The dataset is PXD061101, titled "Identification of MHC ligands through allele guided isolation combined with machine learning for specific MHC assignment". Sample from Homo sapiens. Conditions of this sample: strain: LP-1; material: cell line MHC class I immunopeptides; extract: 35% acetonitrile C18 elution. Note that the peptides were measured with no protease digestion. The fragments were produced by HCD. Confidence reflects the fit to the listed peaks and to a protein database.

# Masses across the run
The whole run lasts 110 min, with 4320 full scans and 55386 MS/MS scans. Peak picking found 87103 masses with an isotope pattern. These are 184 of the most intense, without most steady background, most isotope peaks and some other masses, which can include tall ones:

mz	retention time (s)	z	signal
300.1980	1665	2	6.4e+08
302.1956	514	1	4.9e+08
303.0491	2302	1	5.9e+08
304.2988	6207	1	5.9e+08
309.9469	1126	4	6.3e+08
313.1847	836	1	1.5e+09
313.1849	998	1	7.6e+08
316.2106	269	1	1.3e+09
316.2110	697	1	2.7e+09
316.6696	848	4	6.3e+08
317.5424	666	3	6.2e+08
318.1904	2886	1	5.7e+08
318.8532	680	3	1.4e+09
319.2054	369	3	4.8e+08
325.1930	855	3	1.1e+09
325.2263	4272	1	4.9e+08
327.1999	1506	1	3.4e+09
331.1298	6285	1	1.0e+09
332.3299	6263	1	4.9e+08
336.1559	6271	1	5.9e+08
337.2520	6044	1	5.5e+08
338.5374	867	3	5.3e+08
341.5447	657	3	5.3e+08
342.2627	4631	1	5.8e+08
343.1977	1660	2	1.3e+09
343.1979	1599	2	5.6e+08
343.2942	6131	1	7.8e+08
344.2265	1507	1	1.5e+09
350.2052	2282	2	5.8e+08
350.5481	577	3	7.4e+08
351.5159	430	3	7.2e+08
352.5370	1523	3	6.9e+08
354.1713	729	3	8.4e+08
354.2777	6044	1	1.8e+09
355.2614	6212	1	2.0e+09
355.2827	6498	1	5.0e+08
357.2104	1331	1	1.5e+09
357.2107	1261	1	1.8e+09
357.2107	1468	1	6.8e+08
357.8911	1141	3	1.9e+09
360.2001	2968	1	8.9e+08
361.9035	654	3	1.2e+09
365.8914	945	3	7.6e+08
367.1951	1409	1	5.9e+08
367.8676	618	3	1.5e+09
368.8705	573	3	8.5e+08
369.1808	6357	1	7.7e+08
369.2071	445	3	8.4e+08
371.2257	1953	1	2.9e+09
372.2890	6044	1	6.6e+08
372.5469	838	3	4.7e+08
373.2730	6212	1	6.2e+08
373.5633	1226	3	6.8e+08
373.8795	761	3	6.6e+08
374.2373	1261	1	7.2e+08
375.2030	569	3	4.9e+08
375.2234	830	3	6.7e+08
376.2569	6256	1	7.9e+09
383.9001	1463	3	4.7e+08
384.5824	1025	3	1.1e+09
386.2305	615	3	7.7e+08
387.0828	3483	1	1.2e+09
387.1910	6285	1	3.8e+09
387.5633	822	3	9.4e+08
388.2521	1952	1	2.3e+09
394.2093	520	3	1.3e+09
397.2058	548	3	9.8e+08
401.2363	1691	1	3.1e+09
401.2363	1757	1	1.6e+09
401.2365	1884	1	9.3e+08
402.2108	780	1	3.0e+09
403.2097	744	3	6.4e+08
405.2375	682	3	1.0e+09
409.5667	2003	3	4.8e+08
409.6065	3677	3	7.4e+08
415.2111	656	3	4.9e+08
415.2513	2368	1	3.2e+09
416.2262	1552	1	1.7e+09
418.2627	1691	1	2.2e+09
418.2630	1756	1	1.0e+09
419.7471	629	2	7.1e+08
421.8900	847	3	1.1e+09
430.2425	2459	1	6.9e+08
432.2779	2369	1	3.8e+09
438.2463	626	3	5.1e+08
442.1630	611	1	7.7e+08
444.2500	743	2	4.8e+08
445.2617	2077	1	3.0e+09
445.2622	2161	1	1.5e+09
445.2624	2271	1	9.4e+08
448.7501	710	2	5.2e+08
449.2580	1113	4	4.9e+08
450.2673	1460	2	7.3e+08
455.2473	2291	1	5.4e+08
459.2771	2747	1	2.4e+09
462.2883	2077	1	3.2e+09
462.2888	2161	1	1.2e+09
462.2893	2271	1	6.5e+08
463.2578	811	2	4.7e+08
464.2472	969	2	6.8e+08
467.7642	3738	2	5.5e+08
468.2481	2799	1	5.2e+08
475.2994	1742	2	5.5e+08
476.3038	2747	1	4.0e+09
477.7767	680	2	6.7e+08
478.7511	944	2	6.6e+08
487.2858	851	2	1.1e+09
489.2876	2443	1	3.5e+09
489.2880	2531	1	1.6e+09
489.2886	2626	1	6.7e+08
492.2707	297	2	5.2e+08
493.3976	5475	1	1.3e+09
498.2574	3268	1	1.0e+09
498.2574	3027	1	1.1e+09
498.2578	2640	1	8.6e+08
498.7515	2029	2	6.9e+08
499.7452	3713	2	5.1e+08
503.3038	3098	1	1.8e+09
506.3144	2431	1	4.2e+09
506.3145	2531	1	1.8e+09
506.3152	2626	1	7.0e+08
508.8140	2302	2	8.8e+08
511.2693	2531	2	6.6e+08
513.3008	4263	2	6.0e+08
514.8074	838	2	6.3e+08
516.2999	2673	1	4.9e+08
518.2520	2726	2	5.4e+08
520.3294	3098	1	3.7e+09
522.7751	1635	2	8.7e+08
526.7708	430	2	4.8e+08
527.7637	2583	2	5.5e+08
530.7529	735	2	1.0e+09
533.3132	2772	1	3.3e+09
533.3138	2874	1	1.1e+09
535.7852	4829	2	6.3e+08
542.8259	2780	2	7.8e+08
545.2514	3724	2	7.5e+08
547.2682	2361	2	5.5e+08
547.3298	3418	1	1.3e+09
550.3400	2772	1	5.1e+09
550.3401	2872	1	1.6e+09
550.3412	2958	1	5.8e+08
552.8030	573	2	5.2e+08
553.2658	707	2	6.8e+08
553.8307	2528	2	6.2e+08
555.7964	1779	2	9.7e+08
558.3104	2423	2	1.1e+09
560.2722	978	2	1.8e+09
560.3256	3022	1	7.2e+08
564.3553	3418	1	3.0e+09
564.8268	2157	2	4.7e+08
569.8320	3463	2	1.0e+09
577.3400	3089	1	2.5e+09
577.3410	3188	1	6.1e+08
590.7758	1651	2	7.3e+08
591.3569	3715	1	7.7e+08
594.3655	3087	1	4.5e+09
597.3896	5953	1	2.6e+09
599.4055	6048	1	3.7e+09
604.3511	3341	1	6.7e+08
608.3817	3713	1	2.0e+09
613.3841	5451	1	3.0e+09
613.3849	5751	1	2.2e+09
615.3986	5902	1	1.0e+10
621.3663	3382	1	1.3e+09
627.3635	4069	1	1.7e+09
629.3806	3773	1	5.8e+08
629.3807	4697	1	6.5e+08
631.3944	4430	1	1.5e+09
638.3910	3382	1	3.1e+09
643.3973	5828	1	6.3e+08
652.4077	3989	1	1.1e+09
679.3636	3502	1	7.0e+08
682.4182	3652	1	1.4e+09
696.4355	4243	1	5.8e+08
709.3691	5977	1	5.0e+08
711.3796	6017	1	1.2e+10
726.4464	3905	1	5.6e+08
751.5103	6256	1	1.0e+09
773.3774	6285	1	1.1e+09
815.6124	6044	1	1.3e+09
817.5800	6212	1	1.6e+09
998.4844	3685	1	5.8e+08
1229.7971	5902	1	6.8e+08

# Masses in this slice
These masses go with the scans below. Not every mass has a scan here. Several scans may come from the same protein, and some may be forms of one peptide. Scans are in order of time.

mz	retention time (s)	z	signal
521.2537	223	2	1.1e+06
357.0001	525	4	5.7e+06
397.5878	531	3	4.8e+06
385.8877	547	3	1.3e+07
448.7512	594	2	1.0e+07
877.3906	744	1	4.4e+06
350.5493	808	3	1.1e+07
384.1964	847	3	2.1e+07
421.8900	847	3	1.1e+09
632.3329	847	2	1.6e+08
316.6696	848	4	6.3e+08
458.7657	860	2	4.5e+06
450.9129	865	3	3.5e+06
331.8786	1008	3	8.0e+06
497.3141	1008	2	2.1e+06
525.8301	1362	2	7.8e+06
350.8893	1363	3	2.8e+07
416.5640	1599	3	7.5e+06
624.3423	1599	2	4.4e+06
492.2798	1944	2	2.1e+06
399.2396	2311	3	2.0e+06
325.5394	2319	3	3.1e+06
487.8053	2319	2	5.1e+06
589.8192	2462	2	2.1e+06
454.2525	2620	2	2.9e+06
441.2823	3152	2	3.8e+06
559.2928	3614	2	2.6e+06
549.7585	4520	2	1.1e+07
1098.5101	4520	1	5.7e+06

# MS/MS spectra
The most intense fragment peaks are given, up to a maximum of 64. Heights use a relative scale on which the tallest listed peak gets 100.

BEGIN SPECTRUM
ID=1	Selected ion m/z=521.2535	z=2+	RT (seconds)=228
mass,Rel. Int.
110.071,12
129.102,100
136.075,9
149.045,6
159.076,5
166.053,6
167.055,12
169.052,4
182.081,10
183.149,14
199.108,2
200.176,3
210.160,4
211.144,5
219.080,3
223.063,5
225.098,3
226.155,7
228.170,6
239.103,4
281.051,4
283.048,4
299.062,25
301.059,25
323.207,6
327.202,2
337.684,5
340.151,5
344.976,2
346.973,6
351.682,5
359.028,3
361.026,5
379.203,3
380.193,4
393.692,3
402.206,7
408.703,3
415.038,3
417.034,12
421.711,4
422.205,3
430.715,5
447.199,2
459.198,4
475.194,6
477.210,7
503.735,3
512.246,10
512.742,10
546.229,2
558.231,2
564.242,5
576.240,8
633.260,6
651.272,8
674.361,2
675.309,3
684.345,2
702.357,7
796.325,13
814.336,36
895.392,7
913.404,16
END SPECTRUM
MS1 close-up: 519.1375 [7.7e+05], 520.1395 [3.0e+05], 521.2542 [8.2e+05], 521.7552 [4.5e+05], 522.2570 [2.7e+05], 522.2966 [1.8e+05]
Peptide matches: {"KVYSSHTGY": "99%"}
Fragment ions: y1 at 182.081, y2 at 239.103, y3 at 340.151, y4 at 477.210, y5 at 564.242, y6 at 651.272, y7 at 814.336, y8 at 913.404, b2 at 228.170, b6 at 702.357, b6²⁺ at 351.682, b7²⁺ at 402.206, b8²⁺ at 430.715, y4-H2O at 459.198, y5-H2O at 546.229, y6-H2O at 633.260, y7-H2O at 796.325, y8-H2O at 895.392, b2-H2O at 210.160, b2-NH3 at 211.144, b6-H2O at 684.345, b7-NH3²⁺ at 393.692, b8-H2O²⁺ at 421.711, b8-NH3²⁺ at 422.205, a2 at 200.176, a6 at 674.361, precursor-H2O²⁺ at 512.246, precursor-NH3²⁺ at 512.742, internal TG at 159.076, internal SH at 225.098, internal YSSH at 475.194, immonium H at 110.071, immonium Y at 136.075

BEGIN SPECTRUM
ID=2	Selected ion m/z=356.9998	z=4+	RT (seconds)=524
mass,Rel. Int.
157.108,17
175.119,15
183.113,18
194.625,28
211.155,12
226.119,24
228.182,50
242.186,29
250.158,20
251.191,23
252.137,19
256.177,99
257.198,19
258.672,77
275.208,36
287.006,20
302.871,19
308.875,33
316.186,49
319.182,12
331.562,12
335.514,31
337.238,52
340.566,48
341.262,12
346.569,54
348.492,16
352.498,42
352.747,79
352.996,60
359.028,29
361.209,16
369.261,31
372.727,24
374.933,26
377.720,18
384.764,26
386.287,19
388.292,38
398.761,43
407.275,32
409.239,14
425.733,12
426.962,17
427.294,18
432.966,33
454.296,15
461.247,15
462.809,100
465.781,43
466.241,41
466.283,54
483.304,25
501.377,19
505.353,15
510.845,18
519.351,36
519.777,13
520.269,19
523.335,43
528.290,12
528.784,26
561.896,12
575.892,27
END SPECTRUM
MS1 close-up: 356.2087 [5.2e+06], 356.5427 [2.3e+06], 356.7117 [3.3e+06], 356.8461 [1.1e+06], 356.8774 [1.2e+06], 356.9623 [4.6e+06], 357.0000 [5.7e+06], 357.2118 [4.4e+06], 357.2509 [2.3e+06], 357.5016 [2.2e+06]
Peptide matches: {"RIRKLEKLIKK": "99%"}
Fragment ions: y2 at 275.208, y3 at 388.292, y4 at 501.377, y4²⁺ at 251.191, b6²⁺ at 398.761, b7²⁺ at 462.809, b7³⁺ at 308.875, b8²⁺ at 519.351, b8³⁺ at 346.569, b9²⁺ at 575.892, b10³⁺ at 426.962, y2-H2O at 257.198, y7-H2O²⁺ at 427.294, b7-NH3²⁺ at 454.296, precursor-H2O⁴⁺ at 352.498, precursor-NH3⁴⁺ at 352.747, precursor-NH3⁴⁺+i at 352.996

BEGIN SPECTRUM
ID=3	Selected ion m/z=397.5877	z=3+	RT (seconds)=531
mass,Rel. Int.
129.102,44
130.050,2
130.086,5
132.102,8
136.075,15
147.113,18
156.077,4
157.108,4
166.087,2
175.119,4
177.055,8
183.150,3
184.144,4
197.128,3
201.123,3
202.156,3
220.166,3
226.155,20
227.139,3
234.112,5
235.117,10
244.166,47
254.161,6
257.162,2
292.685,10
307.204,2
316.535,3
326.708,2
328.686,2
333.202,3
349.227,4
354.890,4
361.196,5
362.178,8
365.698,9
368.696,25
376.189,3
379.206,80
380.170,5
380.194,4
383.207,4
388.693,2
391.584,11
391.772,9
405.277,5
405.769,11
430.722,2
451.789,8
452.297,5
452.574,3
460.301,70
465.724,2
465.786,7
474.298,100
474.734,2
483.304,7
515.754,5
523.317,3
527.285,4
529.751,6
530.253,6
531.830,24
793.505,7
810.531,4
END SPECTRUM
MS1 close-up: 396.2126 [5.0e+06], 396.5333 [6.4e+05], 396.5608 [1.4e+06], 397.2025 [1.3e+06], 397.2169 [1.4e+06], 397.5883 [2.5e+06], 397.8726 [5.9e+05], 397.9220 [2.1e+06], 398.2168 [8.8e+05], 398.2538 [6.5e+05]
Peptide matches: {"RITGRLIHPK": "99%"}
Fragment ions: y1 at 147.113, y2 at 244.166, b5²⁺ at 292.685, b6²⁺ at 349.227, b7 at 810.531, b7²⁺ at 405.769, b8²⁺ at 474.298, y1-H2O at 129.102, y1-NH3 at 130.086, y2-H2O at 226.155, y2-NH3 at 227.139, b7-NH3 at 793.505, b8-NH3²⁺ at 465.786, precursor-H2O³⁺ at 391.584

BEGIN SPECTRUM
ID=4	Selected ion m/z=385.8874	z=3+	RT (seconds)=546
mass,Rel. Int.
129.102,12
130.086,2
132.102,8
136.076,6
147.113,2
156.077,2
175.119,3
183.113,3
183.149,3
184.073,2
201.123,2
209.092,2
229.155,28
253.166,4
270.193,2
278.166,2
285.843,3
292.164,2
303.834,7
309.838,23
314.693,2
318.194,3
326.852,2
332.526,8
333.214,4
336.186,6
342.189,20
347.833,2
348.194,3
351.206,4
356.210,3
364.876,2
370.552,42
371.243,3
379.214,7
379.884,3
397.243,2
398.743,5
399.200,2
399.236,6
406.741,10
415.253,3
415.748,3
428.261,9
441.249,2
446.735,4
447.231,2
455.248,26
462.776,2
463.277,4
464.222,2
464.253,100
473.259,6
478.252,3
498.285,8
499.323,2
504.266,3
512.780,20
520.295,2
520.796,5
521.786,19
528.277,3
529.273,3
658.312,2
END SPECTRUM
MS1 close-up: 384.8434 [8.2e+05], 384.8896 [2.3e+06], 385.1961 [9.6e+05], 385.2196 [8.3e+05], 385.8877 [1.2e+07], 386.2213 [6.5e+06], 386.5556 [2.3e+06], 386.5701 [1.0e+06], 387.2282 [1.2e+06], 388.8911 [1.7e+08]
Peptide matches: {"IREERKDPL": "99%"}
Fragment ions: y1 at 132.102, y2 at 229.155, y5²⁺ at 314.693, y6²⁺ at 379.214, y8²⁺ at 521.786, y8³⁺ at 348.194, b2 at 270.193, b3 at 399.236, b4 at 528.277, b6²⁺ at 406.741, b7²⁺ at 464.253, b8²⁺ at 512.780, y4-NH3 at 455.248, b2-NH3 at 253.166, b8-NH3²⁺ at 504.266, a3 at 371.243, precursor-H2O³⁺ at 379.884, internal ERKD at 529.273

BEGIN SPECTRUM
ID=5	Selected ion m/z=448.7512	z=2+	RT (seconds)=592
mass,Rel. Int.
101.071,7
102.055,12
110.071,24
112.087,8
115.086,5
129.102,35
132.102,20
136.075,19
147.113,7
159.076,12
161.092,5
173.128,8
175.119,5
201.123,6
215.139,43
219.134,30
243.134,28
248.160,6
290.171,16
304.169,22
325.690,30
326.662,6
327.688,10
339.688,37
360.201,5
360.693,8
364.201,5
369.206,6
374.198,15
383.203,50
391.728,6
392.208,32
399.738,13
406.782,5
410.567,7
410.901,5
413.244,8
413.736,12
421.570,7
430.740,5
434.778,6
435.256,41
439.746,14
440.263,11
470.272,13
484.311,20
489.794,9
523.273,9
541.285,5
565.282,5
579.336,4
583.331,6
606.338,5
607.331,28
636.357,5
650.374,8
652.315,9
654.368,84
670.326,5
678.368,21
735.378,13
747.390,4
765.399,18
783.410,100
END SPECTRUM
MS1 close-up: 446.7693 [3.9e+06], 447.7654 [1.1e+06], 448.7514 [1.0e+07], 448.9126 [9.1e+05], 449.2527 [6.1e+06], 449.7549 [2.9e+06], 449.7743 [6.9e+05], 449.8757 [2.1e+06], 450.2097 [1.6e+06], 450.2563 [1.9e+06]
Peptide matches: {"IEARHASL": "99%"}
Fragment ions: y1 at 132.102, y2 at 219.134, y3 at 290.171, y5 at 583.331, y6 at 654.368, y6²⁺ at 327.688, y7 at 783.410, y7²⁺ at 392.208, b2 at 243.134, b4 at 470.272, b5 at 607.331, b5²⁺ at 304.169, b6 at 678.368, b6²⁺ at 339.688, b7 at 765.399, b7²⁺ at 383.203, y2-H2O at 201.123, y6-H2O at 636.357, b7-H2O at 747.390, b7-H2O²⁺ at 374.198, a2 at 215.139, a5 at 579.336, a6 at 650.374, precursor-H2O²⁺ at 439.746, internal AS at 159.076, immonium E at 102.055, immonium H at 110.071, immonium R-NH3 at 112.087

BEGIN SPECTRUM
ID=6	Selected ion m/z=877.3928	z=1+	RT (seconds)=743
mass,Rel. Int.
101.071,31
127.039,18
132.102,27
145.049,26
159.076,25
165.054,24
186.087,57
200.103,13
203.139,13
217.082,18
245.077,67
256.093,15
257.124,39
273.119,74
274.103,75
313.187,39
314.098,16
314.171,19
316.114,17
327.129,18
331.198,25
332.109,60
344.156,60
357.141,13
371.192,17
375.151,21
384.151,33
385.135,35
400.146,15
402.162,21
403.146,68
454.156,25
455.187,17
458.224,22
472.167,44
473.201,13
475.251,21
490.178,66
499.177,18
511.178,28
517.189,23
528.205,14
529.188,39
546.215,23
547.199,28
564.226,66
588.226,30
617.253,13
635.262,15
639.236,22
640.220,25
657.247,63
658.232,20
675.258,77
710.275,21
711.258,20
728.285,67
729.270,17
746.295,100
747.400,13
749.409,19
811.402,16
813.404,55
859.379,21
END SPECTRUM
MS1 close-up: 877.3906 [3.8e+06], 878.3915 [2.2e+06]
Peptide matches: {"SADESGQAL": "99%"}
Fragment ions: y1 at 132.102, y2 at 203.139, y3 at 331.198, y5 at 475.251, b2 at 159.076, b3 at 274.103, b4 at 403.146, b5 at 490.178, b6 at 547.199, b7 at 675.258, b8 at 746.295, y3-H2O at 313.187, y4-NH3 at 371.192, y5-NH3 at 458.224, b4-H2O at 385.135, b5-H2O at 472.167, b6-H2O at 529.188, b7-H2O at 657.247, b7-NH3 at 658.232, b8-H2O at 728.285, b8-NH3 at 729.270, a4 at 375.151, precursor-H2O at 859.379, internal GQ at 186.087, internal QA at 200.103, internal ES at 217.082, internal DE at 245.077, internal GQA at 257.124, internal SGQ at 273.119, internal DES-H2O at 314.098, internal ADE at 316.114, internal DES at 332.109, internal SGQA at 344.156, internal ESGQ at 402.162, immonium Q at 101.071

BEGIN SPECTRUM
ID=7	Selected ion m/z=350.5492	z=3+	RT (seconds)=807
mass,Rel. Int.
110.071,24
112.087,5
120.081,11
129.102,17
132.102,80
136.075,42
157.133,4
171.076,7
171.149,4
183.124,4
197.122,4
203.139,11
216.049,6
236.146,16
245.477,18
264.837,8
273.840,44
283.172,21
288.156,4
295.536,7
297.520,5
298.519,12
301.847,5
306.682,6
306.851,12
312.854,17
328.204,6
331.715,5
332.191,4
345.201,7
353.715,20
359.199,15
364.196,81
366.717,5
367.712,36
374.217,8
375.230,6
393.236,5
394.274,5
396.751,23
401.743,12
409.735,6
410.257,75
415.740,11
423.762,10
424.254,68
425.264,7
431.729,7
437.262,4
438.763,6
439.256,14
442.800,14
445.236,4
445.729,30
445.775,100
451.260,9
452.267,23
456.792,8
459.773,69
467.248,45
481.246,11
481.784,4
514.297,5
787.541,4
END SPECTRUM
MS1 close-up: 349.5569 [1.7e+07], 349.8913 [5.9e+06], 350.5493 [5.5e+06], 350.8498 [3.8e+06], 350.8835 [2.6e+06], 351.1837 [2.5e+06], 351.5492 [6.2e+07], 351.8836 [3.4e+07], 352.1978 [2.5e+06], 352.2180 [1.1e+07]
Peptide matches: {"HVRRNALAL": "99%"}
Fragment ions: y1 at 132.102, y2 at 203.139, y8²⁺ at 456.792, b3 at 393.236, b3²⁺ at 197.122, b5²⁺ at 332.191, b6²⁺ at 367.712, b7²⁺ at 424.254, b8²⁺ at 459.773, b6-NH3²⁺ at 359.199, b7-NH3²⁺ at 415.740, b8-NH3²⁺ at 451.260, immonium H at 110.071, immonium R-NH3 at 112.087

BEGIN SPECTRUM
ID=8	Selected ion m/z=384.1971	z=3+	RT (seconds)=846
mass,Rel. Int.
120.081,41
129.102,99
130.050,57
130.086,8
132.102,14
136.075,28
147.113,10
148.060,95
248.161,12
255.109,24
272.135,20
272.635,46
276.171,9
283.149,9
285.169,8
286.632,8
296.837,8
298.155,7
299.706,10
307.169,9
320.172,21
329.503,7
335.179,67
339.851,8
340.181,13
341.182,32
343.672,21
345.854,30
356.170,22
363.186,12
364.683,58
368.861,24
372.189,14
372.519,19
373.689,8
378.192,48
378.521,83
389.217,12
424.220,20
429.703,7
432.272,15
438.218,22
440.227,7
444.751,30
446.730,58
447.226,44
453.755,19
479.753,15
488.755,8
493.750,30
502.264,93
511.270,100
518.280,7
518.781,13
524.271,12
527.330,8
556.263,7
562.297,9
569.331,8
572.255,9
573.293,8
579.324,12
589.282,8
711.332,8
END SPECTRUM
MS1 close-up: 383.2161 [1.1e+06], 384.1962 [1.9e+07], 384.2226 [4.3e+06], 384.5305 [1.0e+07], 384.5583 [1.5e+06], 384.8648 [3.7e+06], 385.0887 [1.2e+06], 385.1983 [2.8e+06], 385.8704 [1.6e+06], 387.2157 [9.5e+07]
Peptide matches: {"DRYHRFKE": "99%"}
Fragment ions: y1 at 148.060, y4 at 579.324, y6²⁺ at 440.227, y7²⁺ at 518.280, y7³⁺ at 345.854, b2 at 272.135, b4 at 572.255, b4²⁺ at 286.632, b5²⁺ at 364.683, b6²⁺ at 438.218, b7²⁺ at 502.264, y1-H2O at 130.050, y4-NH3 at 562.297, b2-NH3 at 255.109, b5-NH3 at 711.332, b5-NH3²⁺ at 356.170, b6-NH3²⁺ at 429.703, b7-NH3²⁺ at 493.750, precursor-H2O³⁺ at 378.192, precursor-NH3³⁺ at 378.521, internal FK at 276.171, internal RY at 320.172, internal RFK at 432.272, internal HRFK at 569.331, immonium F at 120.081, immonium Y at 136.075

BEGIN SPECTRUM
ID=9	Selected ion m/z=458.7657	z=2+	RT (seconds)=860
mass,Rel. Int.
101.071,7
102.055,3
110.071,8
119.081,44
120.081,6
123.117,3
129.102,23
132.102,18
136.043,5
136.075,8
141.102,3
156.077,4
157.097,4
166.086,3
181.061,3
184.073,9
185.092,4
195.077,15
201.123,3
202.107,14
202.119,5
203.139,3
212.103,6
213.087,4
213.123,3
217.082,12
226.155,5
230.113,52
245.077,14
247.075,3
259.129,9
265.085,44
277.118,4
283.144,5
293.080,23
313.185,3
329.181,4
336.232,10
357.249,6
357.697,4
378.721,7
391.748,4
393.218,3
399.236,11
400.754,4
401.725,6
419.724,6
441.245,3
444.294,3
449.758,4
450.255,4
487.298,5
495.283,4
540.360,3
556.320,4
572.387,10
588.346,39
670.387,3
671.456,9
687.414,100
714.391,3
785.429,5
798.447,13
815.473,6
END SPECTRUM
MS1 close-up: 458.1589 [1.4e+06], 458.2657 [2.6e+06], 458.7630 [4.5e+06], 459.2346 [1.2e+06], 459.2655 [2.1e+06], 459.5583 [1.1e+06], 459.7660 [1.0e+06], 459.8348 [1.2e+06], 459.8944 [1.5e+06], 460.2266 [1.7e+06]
Peptide matches: {"TQVTRQAL": "99%"}
Fragment ions: y1 at 132.102, y2 at 203.139, y4 at 487.298, y5 at 588.346, y6 at 687.414, y7 at 815.473, b2 at 230.113, b3 at 329.181, b6 at 714.391, b6²⁺ at 357.697, b7 at 785.429, b7²⁺ at 393.218, y3-H2O at 313.185, y6-NH3 at 670.387, y7-NH3 at 798.447, y7-H2O²⁺ at 399.236, b2-H2O at 212.103, b2-NH3 at 213.087, a2 at 202.119, precursor-H2O²⁺ at 449.758, precursor-NH3²⁺ at 450.255, internal VT at 201.123, immonium Q at 101.071

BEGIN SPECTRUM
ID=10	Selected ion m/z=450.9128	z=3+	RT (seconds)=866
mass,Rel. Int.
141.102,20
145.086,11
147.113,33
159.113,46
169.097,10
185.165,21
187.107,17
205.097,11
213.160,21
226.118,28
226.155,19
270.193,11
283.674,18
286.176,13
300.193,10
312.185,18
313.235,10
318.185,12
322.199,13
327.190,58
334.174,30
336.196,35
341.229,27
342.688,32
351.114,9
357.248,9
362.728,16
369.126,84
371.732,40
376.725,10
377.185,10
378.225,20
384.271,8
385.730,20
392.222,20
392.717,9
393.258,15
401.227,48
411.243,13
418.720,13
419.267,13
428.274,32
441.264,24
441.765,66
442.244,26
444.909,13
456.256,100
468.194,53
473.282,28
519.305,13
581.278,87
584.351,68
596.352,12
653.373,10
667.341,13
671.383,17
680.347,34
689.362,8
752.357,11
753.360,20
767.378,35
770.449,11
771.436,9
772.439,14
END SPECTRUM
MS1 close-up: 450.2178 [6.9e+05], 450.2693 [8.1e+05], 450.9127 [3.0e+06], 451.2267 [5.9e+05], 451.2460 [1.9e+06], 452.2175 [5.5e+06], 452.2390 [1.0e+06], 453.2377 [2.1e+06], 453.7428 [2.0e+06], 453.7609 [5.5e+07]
Peptide matches: {"RRASLSVQDRY": "70%"}
Fragment ions: y5 at 680.347, y6 at 767.378, b5 at 584.351, b6 at 671.383, b6²⁺ at 336.196, b7 at 770.449, b7²⁺ at 385.730, b5-H2O²⁺ at 283.674, b6-H2O at 653.373, b6-H2O²⁺ at 327.190, b7-H2O²⁺ at 376.725, precursor-H2O³⁺ at 444.909

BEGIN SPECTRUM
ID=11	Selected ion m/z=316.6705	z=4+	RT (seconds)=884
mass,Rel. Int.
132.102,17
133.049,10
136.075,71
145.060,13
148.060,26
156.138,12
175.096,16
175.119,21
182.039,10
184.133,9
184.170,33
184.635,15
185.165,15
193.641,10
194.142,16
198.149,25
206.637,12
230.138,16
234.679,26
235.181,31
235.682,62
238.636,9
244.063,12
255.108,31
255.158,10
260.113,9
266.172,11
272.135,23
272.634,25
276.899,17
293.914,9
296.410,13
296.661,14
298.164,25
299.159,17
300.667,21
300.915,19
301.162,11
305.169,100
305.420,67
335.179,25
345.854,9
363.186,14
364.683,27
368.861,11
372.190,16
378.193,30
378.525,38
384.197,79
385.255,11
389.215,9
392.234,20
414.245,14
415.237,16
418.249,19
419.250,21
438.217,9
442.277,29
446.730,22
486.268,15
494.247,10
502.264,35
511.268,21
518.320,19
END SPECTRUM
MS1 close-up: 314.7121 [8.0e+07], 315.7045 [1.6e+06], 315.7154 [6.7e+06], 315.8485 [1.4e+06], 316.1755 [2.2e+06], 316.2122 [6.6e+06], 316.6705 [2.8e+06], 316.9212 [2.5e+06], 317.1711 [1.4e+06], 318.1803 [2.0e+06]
Relative to scan 8, the neutral mass is about 113.08 Da heavier. Shared peaks include scan 8's b2, b5²⁺, b6²⁺ and b7²⁺.
Peptide matches: {"DRYHRFKEL": "99%"}
Fragment ions: y1 at 132.102, y6²⁺ at 415.237, b2 at 272.135, b5²⁺ at 364.683, b6²⁺ at 438.217, b7²⁺ at 502.264, b7³⁺ at 335.179, b8³⁺ at 378.193, b2-NH3 at 255.108, immonium Y at 136.075, b8³⁺+i at 378.525

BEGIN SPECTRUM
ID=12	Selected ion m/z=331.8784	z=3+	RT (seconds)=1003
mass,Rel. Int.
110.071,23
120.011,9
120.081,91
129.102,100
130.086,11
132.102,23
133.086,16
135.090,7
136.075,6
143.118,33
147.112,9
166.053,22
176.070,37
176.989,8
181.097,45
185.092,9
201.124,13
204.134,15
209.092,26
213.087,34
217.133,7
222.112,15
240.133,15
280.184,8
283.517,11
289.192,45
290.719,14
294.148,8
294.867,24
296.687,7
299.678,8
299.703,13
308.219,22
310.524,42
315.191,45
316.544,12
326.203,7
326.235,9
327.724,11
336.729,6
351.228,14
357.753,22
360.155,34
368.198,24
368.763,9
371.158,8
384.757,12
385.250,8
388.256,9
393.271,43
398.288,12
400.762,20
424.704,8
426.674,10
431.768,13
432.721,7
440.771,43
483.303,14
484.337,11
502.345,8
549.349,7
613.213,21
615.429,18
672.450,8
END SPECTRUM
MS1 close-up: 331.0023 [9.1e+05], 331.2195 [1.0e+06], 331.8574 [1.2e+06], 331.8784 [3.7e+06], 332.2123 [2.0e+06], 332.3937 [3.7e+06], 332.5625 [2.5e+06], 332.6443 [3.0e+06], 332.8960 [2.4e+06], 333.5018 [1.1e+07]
Peptide matches: {"[Gln->pyro-Glu]-QPAVKRAKL": "98%"}
Fragment ions: y1 at 132.102, y5 at 615.429, y5²⁺ at 308.219, y6²⁺ at 357.753, y7²⁺ at 393.271, y8³⁺ at 294.867, b2 at 209.092, b8²⁺ at 431.768, y5-NH3²⁺ at 299.703, y7-NH3²⁺ at 384.757, a2 at 181.097, precursor-NH3³⁺ at 326.203

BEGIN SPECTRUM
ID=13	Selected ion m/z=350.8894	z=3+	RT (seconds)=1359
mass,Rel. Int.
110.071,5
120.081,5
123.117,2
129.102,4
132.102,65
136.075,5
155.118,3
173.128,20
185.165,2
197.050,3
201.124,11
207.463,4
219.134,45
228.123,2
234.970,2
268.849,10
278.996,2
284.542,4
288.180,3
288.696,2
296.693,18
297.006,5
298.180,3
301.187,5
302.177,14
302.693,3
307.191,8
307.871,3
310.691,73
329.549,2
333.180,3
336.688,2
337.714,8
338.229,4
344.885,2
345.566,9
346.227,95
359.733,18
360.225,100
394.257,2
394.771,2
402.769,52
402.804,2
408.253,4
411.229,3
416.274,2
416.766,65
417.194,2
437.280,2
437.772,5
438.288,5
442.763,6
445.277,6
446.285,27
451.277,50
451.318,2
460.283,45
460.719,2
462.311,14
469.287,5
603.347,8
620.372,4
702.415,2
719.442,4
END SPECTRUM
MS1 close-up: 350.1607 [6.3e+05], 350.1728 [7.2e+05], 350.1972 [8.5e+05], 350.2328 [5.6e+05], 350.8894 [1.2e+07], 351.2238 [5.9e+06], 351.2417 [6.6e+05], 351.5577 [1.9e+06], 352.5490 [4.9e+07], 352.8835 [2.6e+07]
Peptide matches: {"RIRGHVLSL": "99%"}
Fragment ions: y1 at 132.102, y2 at 219.134, b5 at 620.372, b5²⁺ at 310.691, b6 at 719.442, b6²⁺ at 360.225, b7²⁺ at 416.766, b8²⁺ at 460.283, y2-H2O at 201.124, b5-NH3 at 603.347, b5-NH3²⁺ at 302.177, b6-NH3 at 702.415, b7-NH3²⁺ at 408.253, b8-H2O²⁺ at 451.277, precursor-H2O³⁺ at 344.885, immonium H at 110.071

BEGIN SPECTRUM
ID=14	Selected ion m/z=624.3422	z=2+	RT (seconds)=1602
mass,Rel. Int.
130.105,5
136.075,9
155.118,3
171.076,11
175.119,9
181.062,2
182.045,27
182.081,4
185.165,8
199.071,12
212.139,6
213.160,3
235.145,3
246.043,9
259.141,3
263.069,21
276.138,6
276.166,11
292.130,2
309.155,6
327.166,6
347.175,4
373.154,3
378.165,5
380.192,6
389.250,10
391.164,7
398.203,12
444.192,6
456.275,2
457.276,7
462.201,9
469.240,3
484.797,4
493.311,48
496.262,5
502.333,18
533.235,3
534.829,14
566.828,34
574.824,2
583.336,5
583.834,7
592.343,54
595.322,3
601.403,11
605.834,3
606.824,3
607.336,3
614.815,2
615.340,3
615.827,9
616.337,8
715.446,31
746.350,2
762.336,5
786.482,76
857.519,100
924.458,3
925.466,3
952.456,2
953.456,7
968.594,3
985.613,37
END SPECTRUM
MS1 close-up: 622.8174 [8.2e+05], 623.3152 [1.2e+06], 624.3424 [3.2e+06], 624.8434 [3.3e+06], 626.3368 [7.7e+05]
Peptide matches: {"DM[Oxidation]KAANVLITR": "99%"}
Fragment ions: y1 at 175.119, y2 at 276.166, y3 at 389.250, y4 at 502.333, y5 at 601.403, y6 at 715.446, y7 at 786.482, y8 at 857.519, y9 at 985.613, y9²⁺ at 493.311, y10²⁺ at 566.828, b2 at 263.069, b3 at 391.164, b4 at 462.201, b5 at 533.235, b7 at 746.350, y2-NH3 at 259.141, y9-NH3 at 968.594, y9-NH3²⁺ at 484.797, y10-CH4SO²⁺ at 534.829, b2-CH4SO at 199.071, b3-CH4SO at 327.166, b3-H2O at 373.154, b4-CH4SO at 398.203, b4-H2O at 444.192, b5-CH4SO at 469.240, precursor-CH4SO²⁺ at 592.343, precursor-H2O²⁺ at 615.340, precursor-NH3²⁺ at 615.827, internal VL-CO at 185.165, internal VL at 213.160, internal M[Oxidation]K at 276.138, internal M[Oxidation]KA at 347.175

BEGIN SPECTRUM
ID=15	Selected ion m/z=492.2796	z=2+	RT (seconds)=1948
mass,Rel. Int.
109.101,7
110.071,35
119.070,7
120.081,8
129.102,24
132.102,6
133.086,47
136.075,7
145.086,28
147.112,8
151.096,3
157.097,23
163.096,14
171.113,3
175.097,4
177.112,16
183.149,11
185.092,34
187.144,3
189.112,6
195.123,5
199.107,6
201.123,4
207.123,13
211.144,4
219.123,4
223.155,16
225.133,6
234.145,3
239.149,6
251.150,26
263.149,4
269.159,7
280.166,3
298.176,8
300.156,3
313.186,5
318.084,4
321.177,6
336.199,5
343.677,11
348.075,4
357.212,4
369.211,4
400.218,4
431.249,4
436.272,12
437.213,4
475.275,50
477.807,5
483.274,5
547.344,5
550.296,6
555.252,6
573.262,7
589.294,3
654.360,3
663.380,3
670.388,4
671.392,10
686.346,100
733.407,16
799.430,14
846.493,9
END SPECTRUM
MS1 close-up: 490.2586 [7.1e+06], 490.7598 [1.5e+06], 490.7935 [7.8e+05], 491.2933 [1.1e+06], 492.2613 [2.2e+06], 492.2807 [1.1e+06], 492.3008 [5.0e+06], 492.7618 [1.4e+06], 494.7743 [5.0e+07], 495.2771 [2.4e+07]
Peptide matches: {"HLADILSSK": "99%"}
Fragment ions: y1 at 147.112, y2 at 234.145, y3 at 321.177, y5 at 547.344, y7 at 733.407, y8 at 846.493, b2 at 251.150, b4 at 437.213, b5 at 550.296, b6 at 663.380, y1-H2O at 129.102, a2 at 223.155, precursor-H2O²⁺ at 483.274, immonium H at 110.071

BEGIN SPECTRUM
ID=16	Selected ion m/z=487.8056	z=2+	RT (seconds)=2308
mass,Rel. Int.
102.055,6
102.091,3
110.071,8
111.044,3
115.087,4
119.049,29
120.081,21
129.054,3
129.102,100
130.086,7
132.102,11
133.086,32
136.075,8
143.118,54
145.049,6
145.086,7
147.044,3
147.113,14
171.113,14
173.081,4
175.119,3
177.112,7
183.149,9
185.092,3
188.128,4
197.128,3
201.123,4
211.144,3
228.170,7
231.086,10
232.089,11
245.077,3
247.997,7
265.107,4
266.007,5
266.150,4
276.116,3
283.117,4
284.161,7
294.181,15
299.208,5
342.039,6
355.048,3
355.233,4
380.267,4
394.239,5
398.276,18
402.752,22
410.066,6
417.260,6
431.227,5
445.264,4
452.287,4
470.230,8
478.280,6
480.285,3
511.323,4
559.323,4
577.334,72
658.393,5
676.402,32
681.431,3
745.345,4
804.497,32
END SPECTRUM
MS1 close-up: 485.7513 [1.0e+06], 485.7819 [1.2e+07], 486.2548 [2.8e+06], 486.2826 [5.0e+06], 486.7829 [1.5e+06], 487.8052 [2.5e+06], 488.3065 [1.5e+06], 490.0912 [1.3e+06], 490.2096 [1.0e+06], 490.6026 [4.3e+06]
Peptide matches: {"AVKVPSVFK": "99%"}
Fragment ions: y1 at 147.113, y2 at 294.181, y4 at 480.285, y5 at 577.334, y6 at 676.402, y7 at 804.497, y7²⁺ at 402.752, y8²⁺ at 452.287, b2 at 171.113, b3 at 299.208, b4 at 398.276, b7 at 681.431, y1-H2O at 129.102, y1-NH3 at 130.086, y5-H2O at 559.323, y6-H2O at 658.393, y7-NH3²⁺ at 394.239, b4-H2O at 380.267, a2 at 143.118, internal PS at 185.092, internal VP at 197.128, internal VK at 228.170, internal VPS-H2O at 266.150, internal VPS at 284.161, internal PSVF at 431.227, immonium F at 120.081

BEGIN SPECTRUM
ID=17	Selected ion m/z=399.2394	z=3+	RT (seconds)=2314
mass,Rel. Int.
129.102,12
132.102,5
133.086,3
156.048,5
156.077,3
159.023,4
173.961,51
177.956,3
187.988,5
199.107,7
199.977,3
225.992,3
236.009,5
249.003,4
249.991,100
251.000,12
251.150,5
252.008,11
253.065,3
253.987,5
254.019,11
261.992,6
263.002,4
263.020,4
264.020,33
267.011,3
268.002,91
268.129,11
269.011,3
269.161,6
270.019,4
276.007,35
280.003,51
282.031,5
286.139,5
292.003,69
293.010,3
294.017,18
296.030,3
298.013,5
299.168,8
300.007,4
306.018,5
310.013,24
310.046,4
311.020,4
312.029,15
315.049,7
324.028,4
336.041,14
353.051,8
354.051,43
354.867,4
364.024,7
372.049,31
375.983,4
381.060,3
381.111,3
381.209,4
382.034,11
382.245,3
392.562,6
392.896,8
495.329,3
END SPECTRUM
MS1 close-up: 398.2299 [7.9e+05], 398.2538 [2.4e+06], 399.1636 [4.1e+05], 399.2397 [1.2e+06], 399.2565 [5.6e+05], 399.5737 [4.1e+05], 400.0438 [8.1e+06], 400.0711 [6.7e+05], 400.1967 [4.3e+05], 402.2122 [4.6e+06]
Peptide matches: {"KTKDVEILHL": "90%"}
Fragment ions: y1 at 132.102, y2 at 269.161, y3 at 382.245, y4 at 495.329, y2-H2O at 251.150

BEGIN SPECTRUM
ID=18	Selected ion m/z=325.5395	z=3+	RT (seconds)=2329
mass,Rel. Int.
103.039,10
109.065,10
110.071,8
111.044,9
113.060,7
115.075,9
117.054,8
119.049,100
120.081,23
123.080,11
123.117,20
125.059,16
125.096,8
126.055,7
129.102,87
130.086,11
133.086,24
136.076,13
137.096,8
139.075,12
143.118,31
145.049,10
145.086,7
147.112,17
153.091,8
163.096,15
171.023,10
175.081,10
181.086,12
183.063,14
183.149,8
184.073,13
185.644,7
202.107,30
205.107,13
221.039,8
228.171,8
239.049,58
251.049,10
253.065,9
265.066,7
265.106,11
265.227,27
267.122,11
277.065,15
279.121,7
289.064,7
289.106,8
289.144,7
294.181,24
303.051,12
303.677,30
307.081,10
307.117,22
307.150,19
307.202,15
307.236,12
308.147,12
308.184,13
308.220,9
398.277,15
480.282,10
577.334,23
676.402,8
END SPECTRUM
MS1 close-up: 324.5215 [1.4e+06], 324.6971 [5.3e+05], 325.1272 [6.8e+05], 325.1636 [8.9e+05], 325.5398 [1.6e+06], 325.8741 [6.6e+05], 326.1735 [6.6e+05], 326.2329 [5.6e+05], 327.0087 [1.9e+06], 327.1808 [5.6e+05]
Same neutral mass as scan 16, in a different charge state and at about the same time. Recurring here: scan 16's b4, y1, y2, y4, y5 and y6.
Peptide matches: {"AVKVPSVFK": "99%"}
Fragment ions: y1 at 147.112, y2 at 294.181, y4 at 480.282, y5 at 577.334, y6 at 676.402, b4 at 398.277, y1-H2O at 129.102, y1-NH3 at 130.086, a2 at 143.118, immonium F at 120.081

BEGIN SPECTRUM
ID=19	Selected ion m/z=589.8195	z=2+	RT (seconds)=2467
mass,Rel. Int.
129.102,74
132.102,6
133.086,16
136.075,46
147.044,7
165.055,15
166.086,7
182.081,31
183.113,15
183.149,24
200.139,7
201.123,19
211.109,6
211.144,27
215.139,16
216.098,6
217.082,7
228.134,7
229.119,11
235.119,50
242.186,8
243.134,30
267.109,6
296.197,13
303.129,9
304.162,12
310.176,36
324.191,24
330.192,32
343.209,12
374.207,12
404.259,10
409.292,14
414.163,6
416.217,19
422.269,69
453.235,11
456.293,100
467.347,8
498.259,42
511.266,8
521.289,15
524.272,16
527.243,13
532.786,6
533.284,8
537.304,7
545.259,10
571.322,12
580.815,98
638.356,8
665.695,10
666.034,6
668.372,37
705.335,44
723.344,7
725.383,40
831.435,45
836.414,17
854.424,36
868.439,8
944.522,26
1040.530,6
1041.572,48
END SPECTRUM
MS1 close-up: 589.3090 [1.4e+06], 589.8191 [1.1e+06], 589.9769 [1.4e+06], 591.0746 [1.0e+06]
Peptide matches: {"HPIYPDPARL": "99%"}
Fragment ions: y1 at 132.102, y4 at 456.293, y5 at 571.322, y6 at 668.372, y7 at 831.435, y7²⁺ at 416.217, y8 at 944.522, y9 at 1041.572, y9²⁺ at 521.289, b2 at 235.119, b4 at 511.266, b6 at 723.344, b9²⁺ at 524.272, b3-H2O at 330.192, b6-H2O at 705.335, precursor-H2O²⁺ at 580.815, internal PI-CO at 183.149, internal PI at 211.144, internal PIY at 374.207, immonium Y at 136.075

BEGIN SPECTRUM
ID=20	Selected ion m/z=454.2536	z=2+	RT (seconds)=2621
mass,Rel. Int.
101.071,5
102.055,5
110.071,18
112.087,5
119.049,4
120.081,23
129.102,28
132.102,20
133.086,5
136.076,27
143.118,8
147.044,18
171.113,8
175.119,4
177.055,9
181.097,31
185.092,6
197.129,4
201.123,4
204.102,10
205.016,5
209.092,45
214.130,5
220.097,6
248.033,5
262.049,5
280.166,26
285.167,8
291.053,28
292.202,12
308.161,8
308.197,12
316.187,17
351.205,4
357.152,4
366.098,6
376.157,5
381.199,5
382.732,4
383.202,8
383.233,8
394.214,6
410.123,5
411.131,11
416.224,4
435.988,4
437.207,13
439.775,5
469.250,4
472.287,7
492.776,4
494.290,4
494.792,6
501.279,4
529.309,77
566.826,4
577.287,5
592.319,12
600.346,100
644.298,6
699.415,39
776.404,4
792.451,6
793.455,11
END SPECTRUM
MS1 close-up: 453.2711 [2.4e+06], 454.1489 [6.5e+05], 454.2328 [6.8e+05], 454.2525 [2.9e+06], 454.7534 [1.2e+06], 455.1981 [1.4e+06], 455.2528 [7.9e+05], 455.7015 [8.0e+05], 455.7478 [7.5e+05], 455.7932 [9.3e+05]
Peptide matches: {"[Gln->pyro-Glu]-QPVAGRPSL": "99%"}
Fragment ions: y1 at 132.102, y3 at 316.187, y4 at 472.287, y5 at 529.309, y6 at 600.346, y7 at 699.415, b2 at 209.092, b3 at 308.161, b6 at 592.319, b8 at 776.404, y2-H2O at 201.123, a2 at 181.097, a3 at 280.166, internal VA-CO at 143.118, internal VA at 171.113, internal PS at 185.092, internal PV at 197.129, internal GR at 214.130, internal AGR at 285.167, immonium Q at 101.071, immonium R-NH3 at 112.087

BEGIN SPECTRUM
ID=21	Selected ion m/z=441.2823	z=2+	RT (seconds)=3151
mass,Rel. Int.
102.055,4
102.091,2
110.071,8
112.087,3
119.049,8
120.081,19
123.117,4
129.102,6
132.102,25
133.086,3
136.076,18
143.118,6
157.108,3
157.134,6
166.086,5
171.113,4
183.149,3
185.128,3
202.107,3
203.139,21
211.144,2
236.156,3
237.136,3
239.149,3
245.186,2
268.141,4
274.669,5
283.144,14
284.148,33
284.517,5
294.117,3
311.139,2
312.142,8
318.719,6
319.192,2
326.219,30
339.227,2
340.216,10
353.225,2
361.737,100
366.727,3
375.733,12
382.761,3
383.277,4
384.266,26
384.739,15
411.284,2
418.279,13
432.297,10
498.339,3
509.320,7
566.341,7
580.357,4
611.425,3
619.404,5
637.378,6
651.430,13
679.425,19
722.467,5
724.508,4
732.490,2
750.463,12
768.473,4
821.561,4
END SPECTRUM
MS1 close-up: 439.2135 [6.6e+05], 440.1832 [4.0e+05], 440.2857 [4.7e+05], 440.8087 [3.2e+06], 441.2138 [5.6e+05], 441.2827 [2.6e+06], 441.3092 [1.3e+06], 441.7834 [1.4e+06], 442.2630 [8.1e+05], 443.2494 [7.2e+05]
Peptide matches: {"[Gln->pyro-Glu]-QRLKGLAL": "85%"}
Fragment ions: y1 at 132.102, y2 at 203.139, b2 at 268.141, b4 at 509.320, b5 at 566.341, b6 at 679.425, b6²⁺ at 340.216, b7 at 750.463, b7²⁺ at 375.733, y2-H2O at 185.128, b5-H2O²⁺ at 274.669, b7-H2O²⁺ at 366.727, a3 at 353.225, a6 at 651.430, a7 at 722.467, immonium R-NH3 at 112.087

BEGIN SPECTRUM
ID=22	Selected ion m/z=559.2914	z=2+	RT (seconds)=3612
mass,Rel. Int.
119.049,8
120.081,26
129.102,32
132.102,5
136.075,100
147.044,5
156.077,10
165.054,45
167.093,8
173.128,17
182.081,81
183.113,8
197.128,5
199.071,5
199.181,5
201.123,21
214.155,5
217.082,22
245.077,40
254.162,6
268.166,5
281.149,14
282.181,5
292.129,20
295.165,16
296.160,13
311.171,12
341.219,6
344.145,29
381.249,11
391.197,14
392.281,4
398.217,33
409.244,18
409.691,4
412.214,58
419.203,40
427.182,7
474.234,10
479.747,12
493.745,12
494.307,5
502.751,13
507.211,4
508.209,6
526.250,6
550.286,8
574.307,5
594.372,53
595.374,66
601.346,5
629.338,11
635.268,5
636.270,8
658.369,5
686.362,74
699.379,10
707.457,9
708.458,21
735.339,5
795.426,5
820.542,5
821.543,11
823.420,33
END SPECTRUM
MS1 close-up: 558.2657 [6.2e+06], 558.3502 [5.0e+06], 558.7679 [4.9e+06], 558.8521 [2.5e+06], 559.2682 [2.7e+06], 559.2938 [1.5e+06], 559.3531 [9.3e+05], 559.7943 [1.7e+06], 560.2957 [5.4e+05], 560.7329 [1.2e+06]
Peptide matches: {"RFDPLGHYL": "85%"}
Fragment ions: y1 at 132.102, y2 at 295.165, y6 at 699.379, b3 at 419.203, b5 at 629.338, b6 at 686.362, b7 at 823.420, b7²⁺ at 412.214, b8²⁺ at 493.745, a5 at 601.346, a6 at 658.369, a7 at 795.426, precursor-H2O²⁺ at 550.286, internal PLG at 268.166, immonium F at 120.081, immonium Y at 136.075

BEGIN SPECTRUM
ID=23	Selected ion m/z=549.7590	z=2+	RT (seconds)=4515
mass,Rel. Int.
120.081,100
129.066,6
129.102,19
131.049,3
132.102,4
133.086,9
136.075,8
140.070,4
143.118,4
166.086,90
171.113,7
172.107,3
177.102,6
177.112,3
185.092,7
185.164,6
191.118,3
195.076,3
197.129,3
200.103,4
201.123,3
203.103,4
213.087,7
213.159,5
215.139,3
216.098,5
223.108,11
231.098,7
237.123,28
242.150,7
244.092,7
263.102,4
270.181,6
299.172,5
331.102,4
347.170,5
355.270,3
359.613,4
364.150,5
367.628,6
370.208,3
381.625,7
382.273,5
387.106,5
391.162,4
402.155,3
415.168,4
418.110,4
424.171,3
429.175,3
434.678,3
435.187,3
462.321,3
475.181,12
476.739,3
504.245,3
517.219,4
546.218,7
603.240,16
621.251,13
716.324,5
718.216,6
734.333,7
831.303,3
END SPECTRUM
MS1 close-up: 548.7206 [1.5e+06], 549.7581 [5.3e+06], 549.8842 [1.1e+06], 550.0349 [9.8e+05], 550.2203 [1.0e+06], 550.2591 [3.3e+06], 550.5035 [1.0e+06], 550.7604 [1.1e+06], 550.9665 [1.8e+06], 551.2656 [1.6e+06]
Peptide matches: {"ETFDAGLQAF": "99%"}
Fragment ions: y1 at 166.086, y2 at 237.123, b2 at 231.098, b6 at 621.251, b7 at 734.333, y3-H2O at 347.170, b2-H2O at 213.087, b4-H2O at 475.181, b5-H2O at 546.218, b6-H2O at 603.240, b7-H2O at 716.324, a2 at 203.103, internal AG at 129.066, internal GL-CO at 143.118, internal GL at 171.113, internal QA-CO at 172.107, internal QA at 200.103, internal LQ at 242.150, internal DAG at 244.092, internal FD at 263.102, internal GLQ at 299.172, internal TFD at 364.150, internal AGLQ at 370.208, internal FDAG at 391.162, internal TFDA at 435.187, immonium F at 120.081

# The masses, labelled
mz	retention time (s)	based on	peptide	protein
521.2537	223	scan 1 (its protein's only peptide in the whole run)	KVYSSHTGY	MRPL13 (rests on one peptide)
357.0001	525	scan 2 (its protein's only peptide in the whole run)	RIRKLEKLIKK	VPS53 (rests on one peptide)
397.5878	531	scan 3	RITGRLIHPK	AK2
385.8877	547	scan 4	IREERKDPL	SPECC1L
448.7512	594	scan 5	IEARHASL	SPTAN1
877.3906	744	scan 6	SADESGQAL	SPTAN1
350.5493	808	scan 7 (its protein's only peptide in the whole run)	HVRRNALAL	KANSL2 (rests on one peptide)
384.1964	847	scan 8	DRYHRFKE	SPTAN1
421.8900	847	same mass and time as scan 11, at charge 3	DRYHRFKEL	SPTAN1
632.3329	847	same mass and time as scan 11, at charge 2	DRYHRFKEL	SPTAN1
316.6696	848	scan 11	DRYHRFKEL	SPTAN1
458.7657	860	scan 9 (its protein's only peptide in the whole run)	TQVTRQAL	STX4 (rests on one peptide)
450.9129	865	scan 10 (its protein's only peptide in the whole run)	RRASLSVQDRY (uncertain)	PARP10, if the peptide is right (rests on one peptide)
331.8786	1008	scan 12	[Gln->pyro-Glu]-QPAVKRAKL	GTF2H1
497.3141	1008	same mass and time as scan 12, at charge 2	[Gln->pyro-Glu]-QPAVKRAKL	GTF2H1
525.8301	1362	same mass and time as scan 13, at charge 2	RIRGHVLSL	PUM1
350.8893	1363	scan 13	RIRGHVLSL	PUM1
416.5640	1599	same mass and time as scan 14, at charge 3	DM[Oxidation]KAANVLITR	CDK9
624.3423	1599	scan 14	DM[Oxidation]KAANVLITR	CDK9
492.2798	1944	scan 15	HLADILSSK	DDX20
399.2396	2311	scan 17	KTKDVEILHL	SPECC1L
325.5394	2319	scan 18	AVKVPSVFK	ATP13A3
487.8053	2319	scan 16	AVKVPSVFK	ATP13A3
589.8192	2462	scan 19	HPIYPDPARL	AMBRA1
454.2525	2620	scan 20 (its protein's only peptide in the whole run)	[Gln->pyro-Glu]-QPVAGRPSL	NLN (rests on one peptide)
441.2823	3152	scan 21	[Gln->pyro-Glu]-QRLKGLAL	SPTAN1
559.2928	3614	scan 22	RFDPLGHYL	AMBRA1
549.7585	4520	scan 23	ETFDAGLQAF	SPTAN1
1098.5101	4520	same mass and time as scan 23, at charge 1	ETFDAGLQAF	SPTAN1

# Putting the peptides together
- Scans 4 and 17: 2 peptides of Cytospin-A (SPECC1L, Q69YQ0). These scans cover residues 193-202 and 994-1002 of its 1117 residues.
- Scans 5, 6, 8, 11, 21 and 23: 6 peptides of Spectrin alpha chain, non-erythrocytic 1 (SPTAN1, Q13813). These scans cover residues 24-32, 238-245, 419-427, 2019-2028 and 2054-2061 of its 2472 residues.
- Scans 19 and 22: 2 peptides of Activating molecule in BECN1-regulated autophagy protein 1 (AMBRA1, Q9C0C7). These scans cover residues 187-195 and 712-721 of its 1298 residues.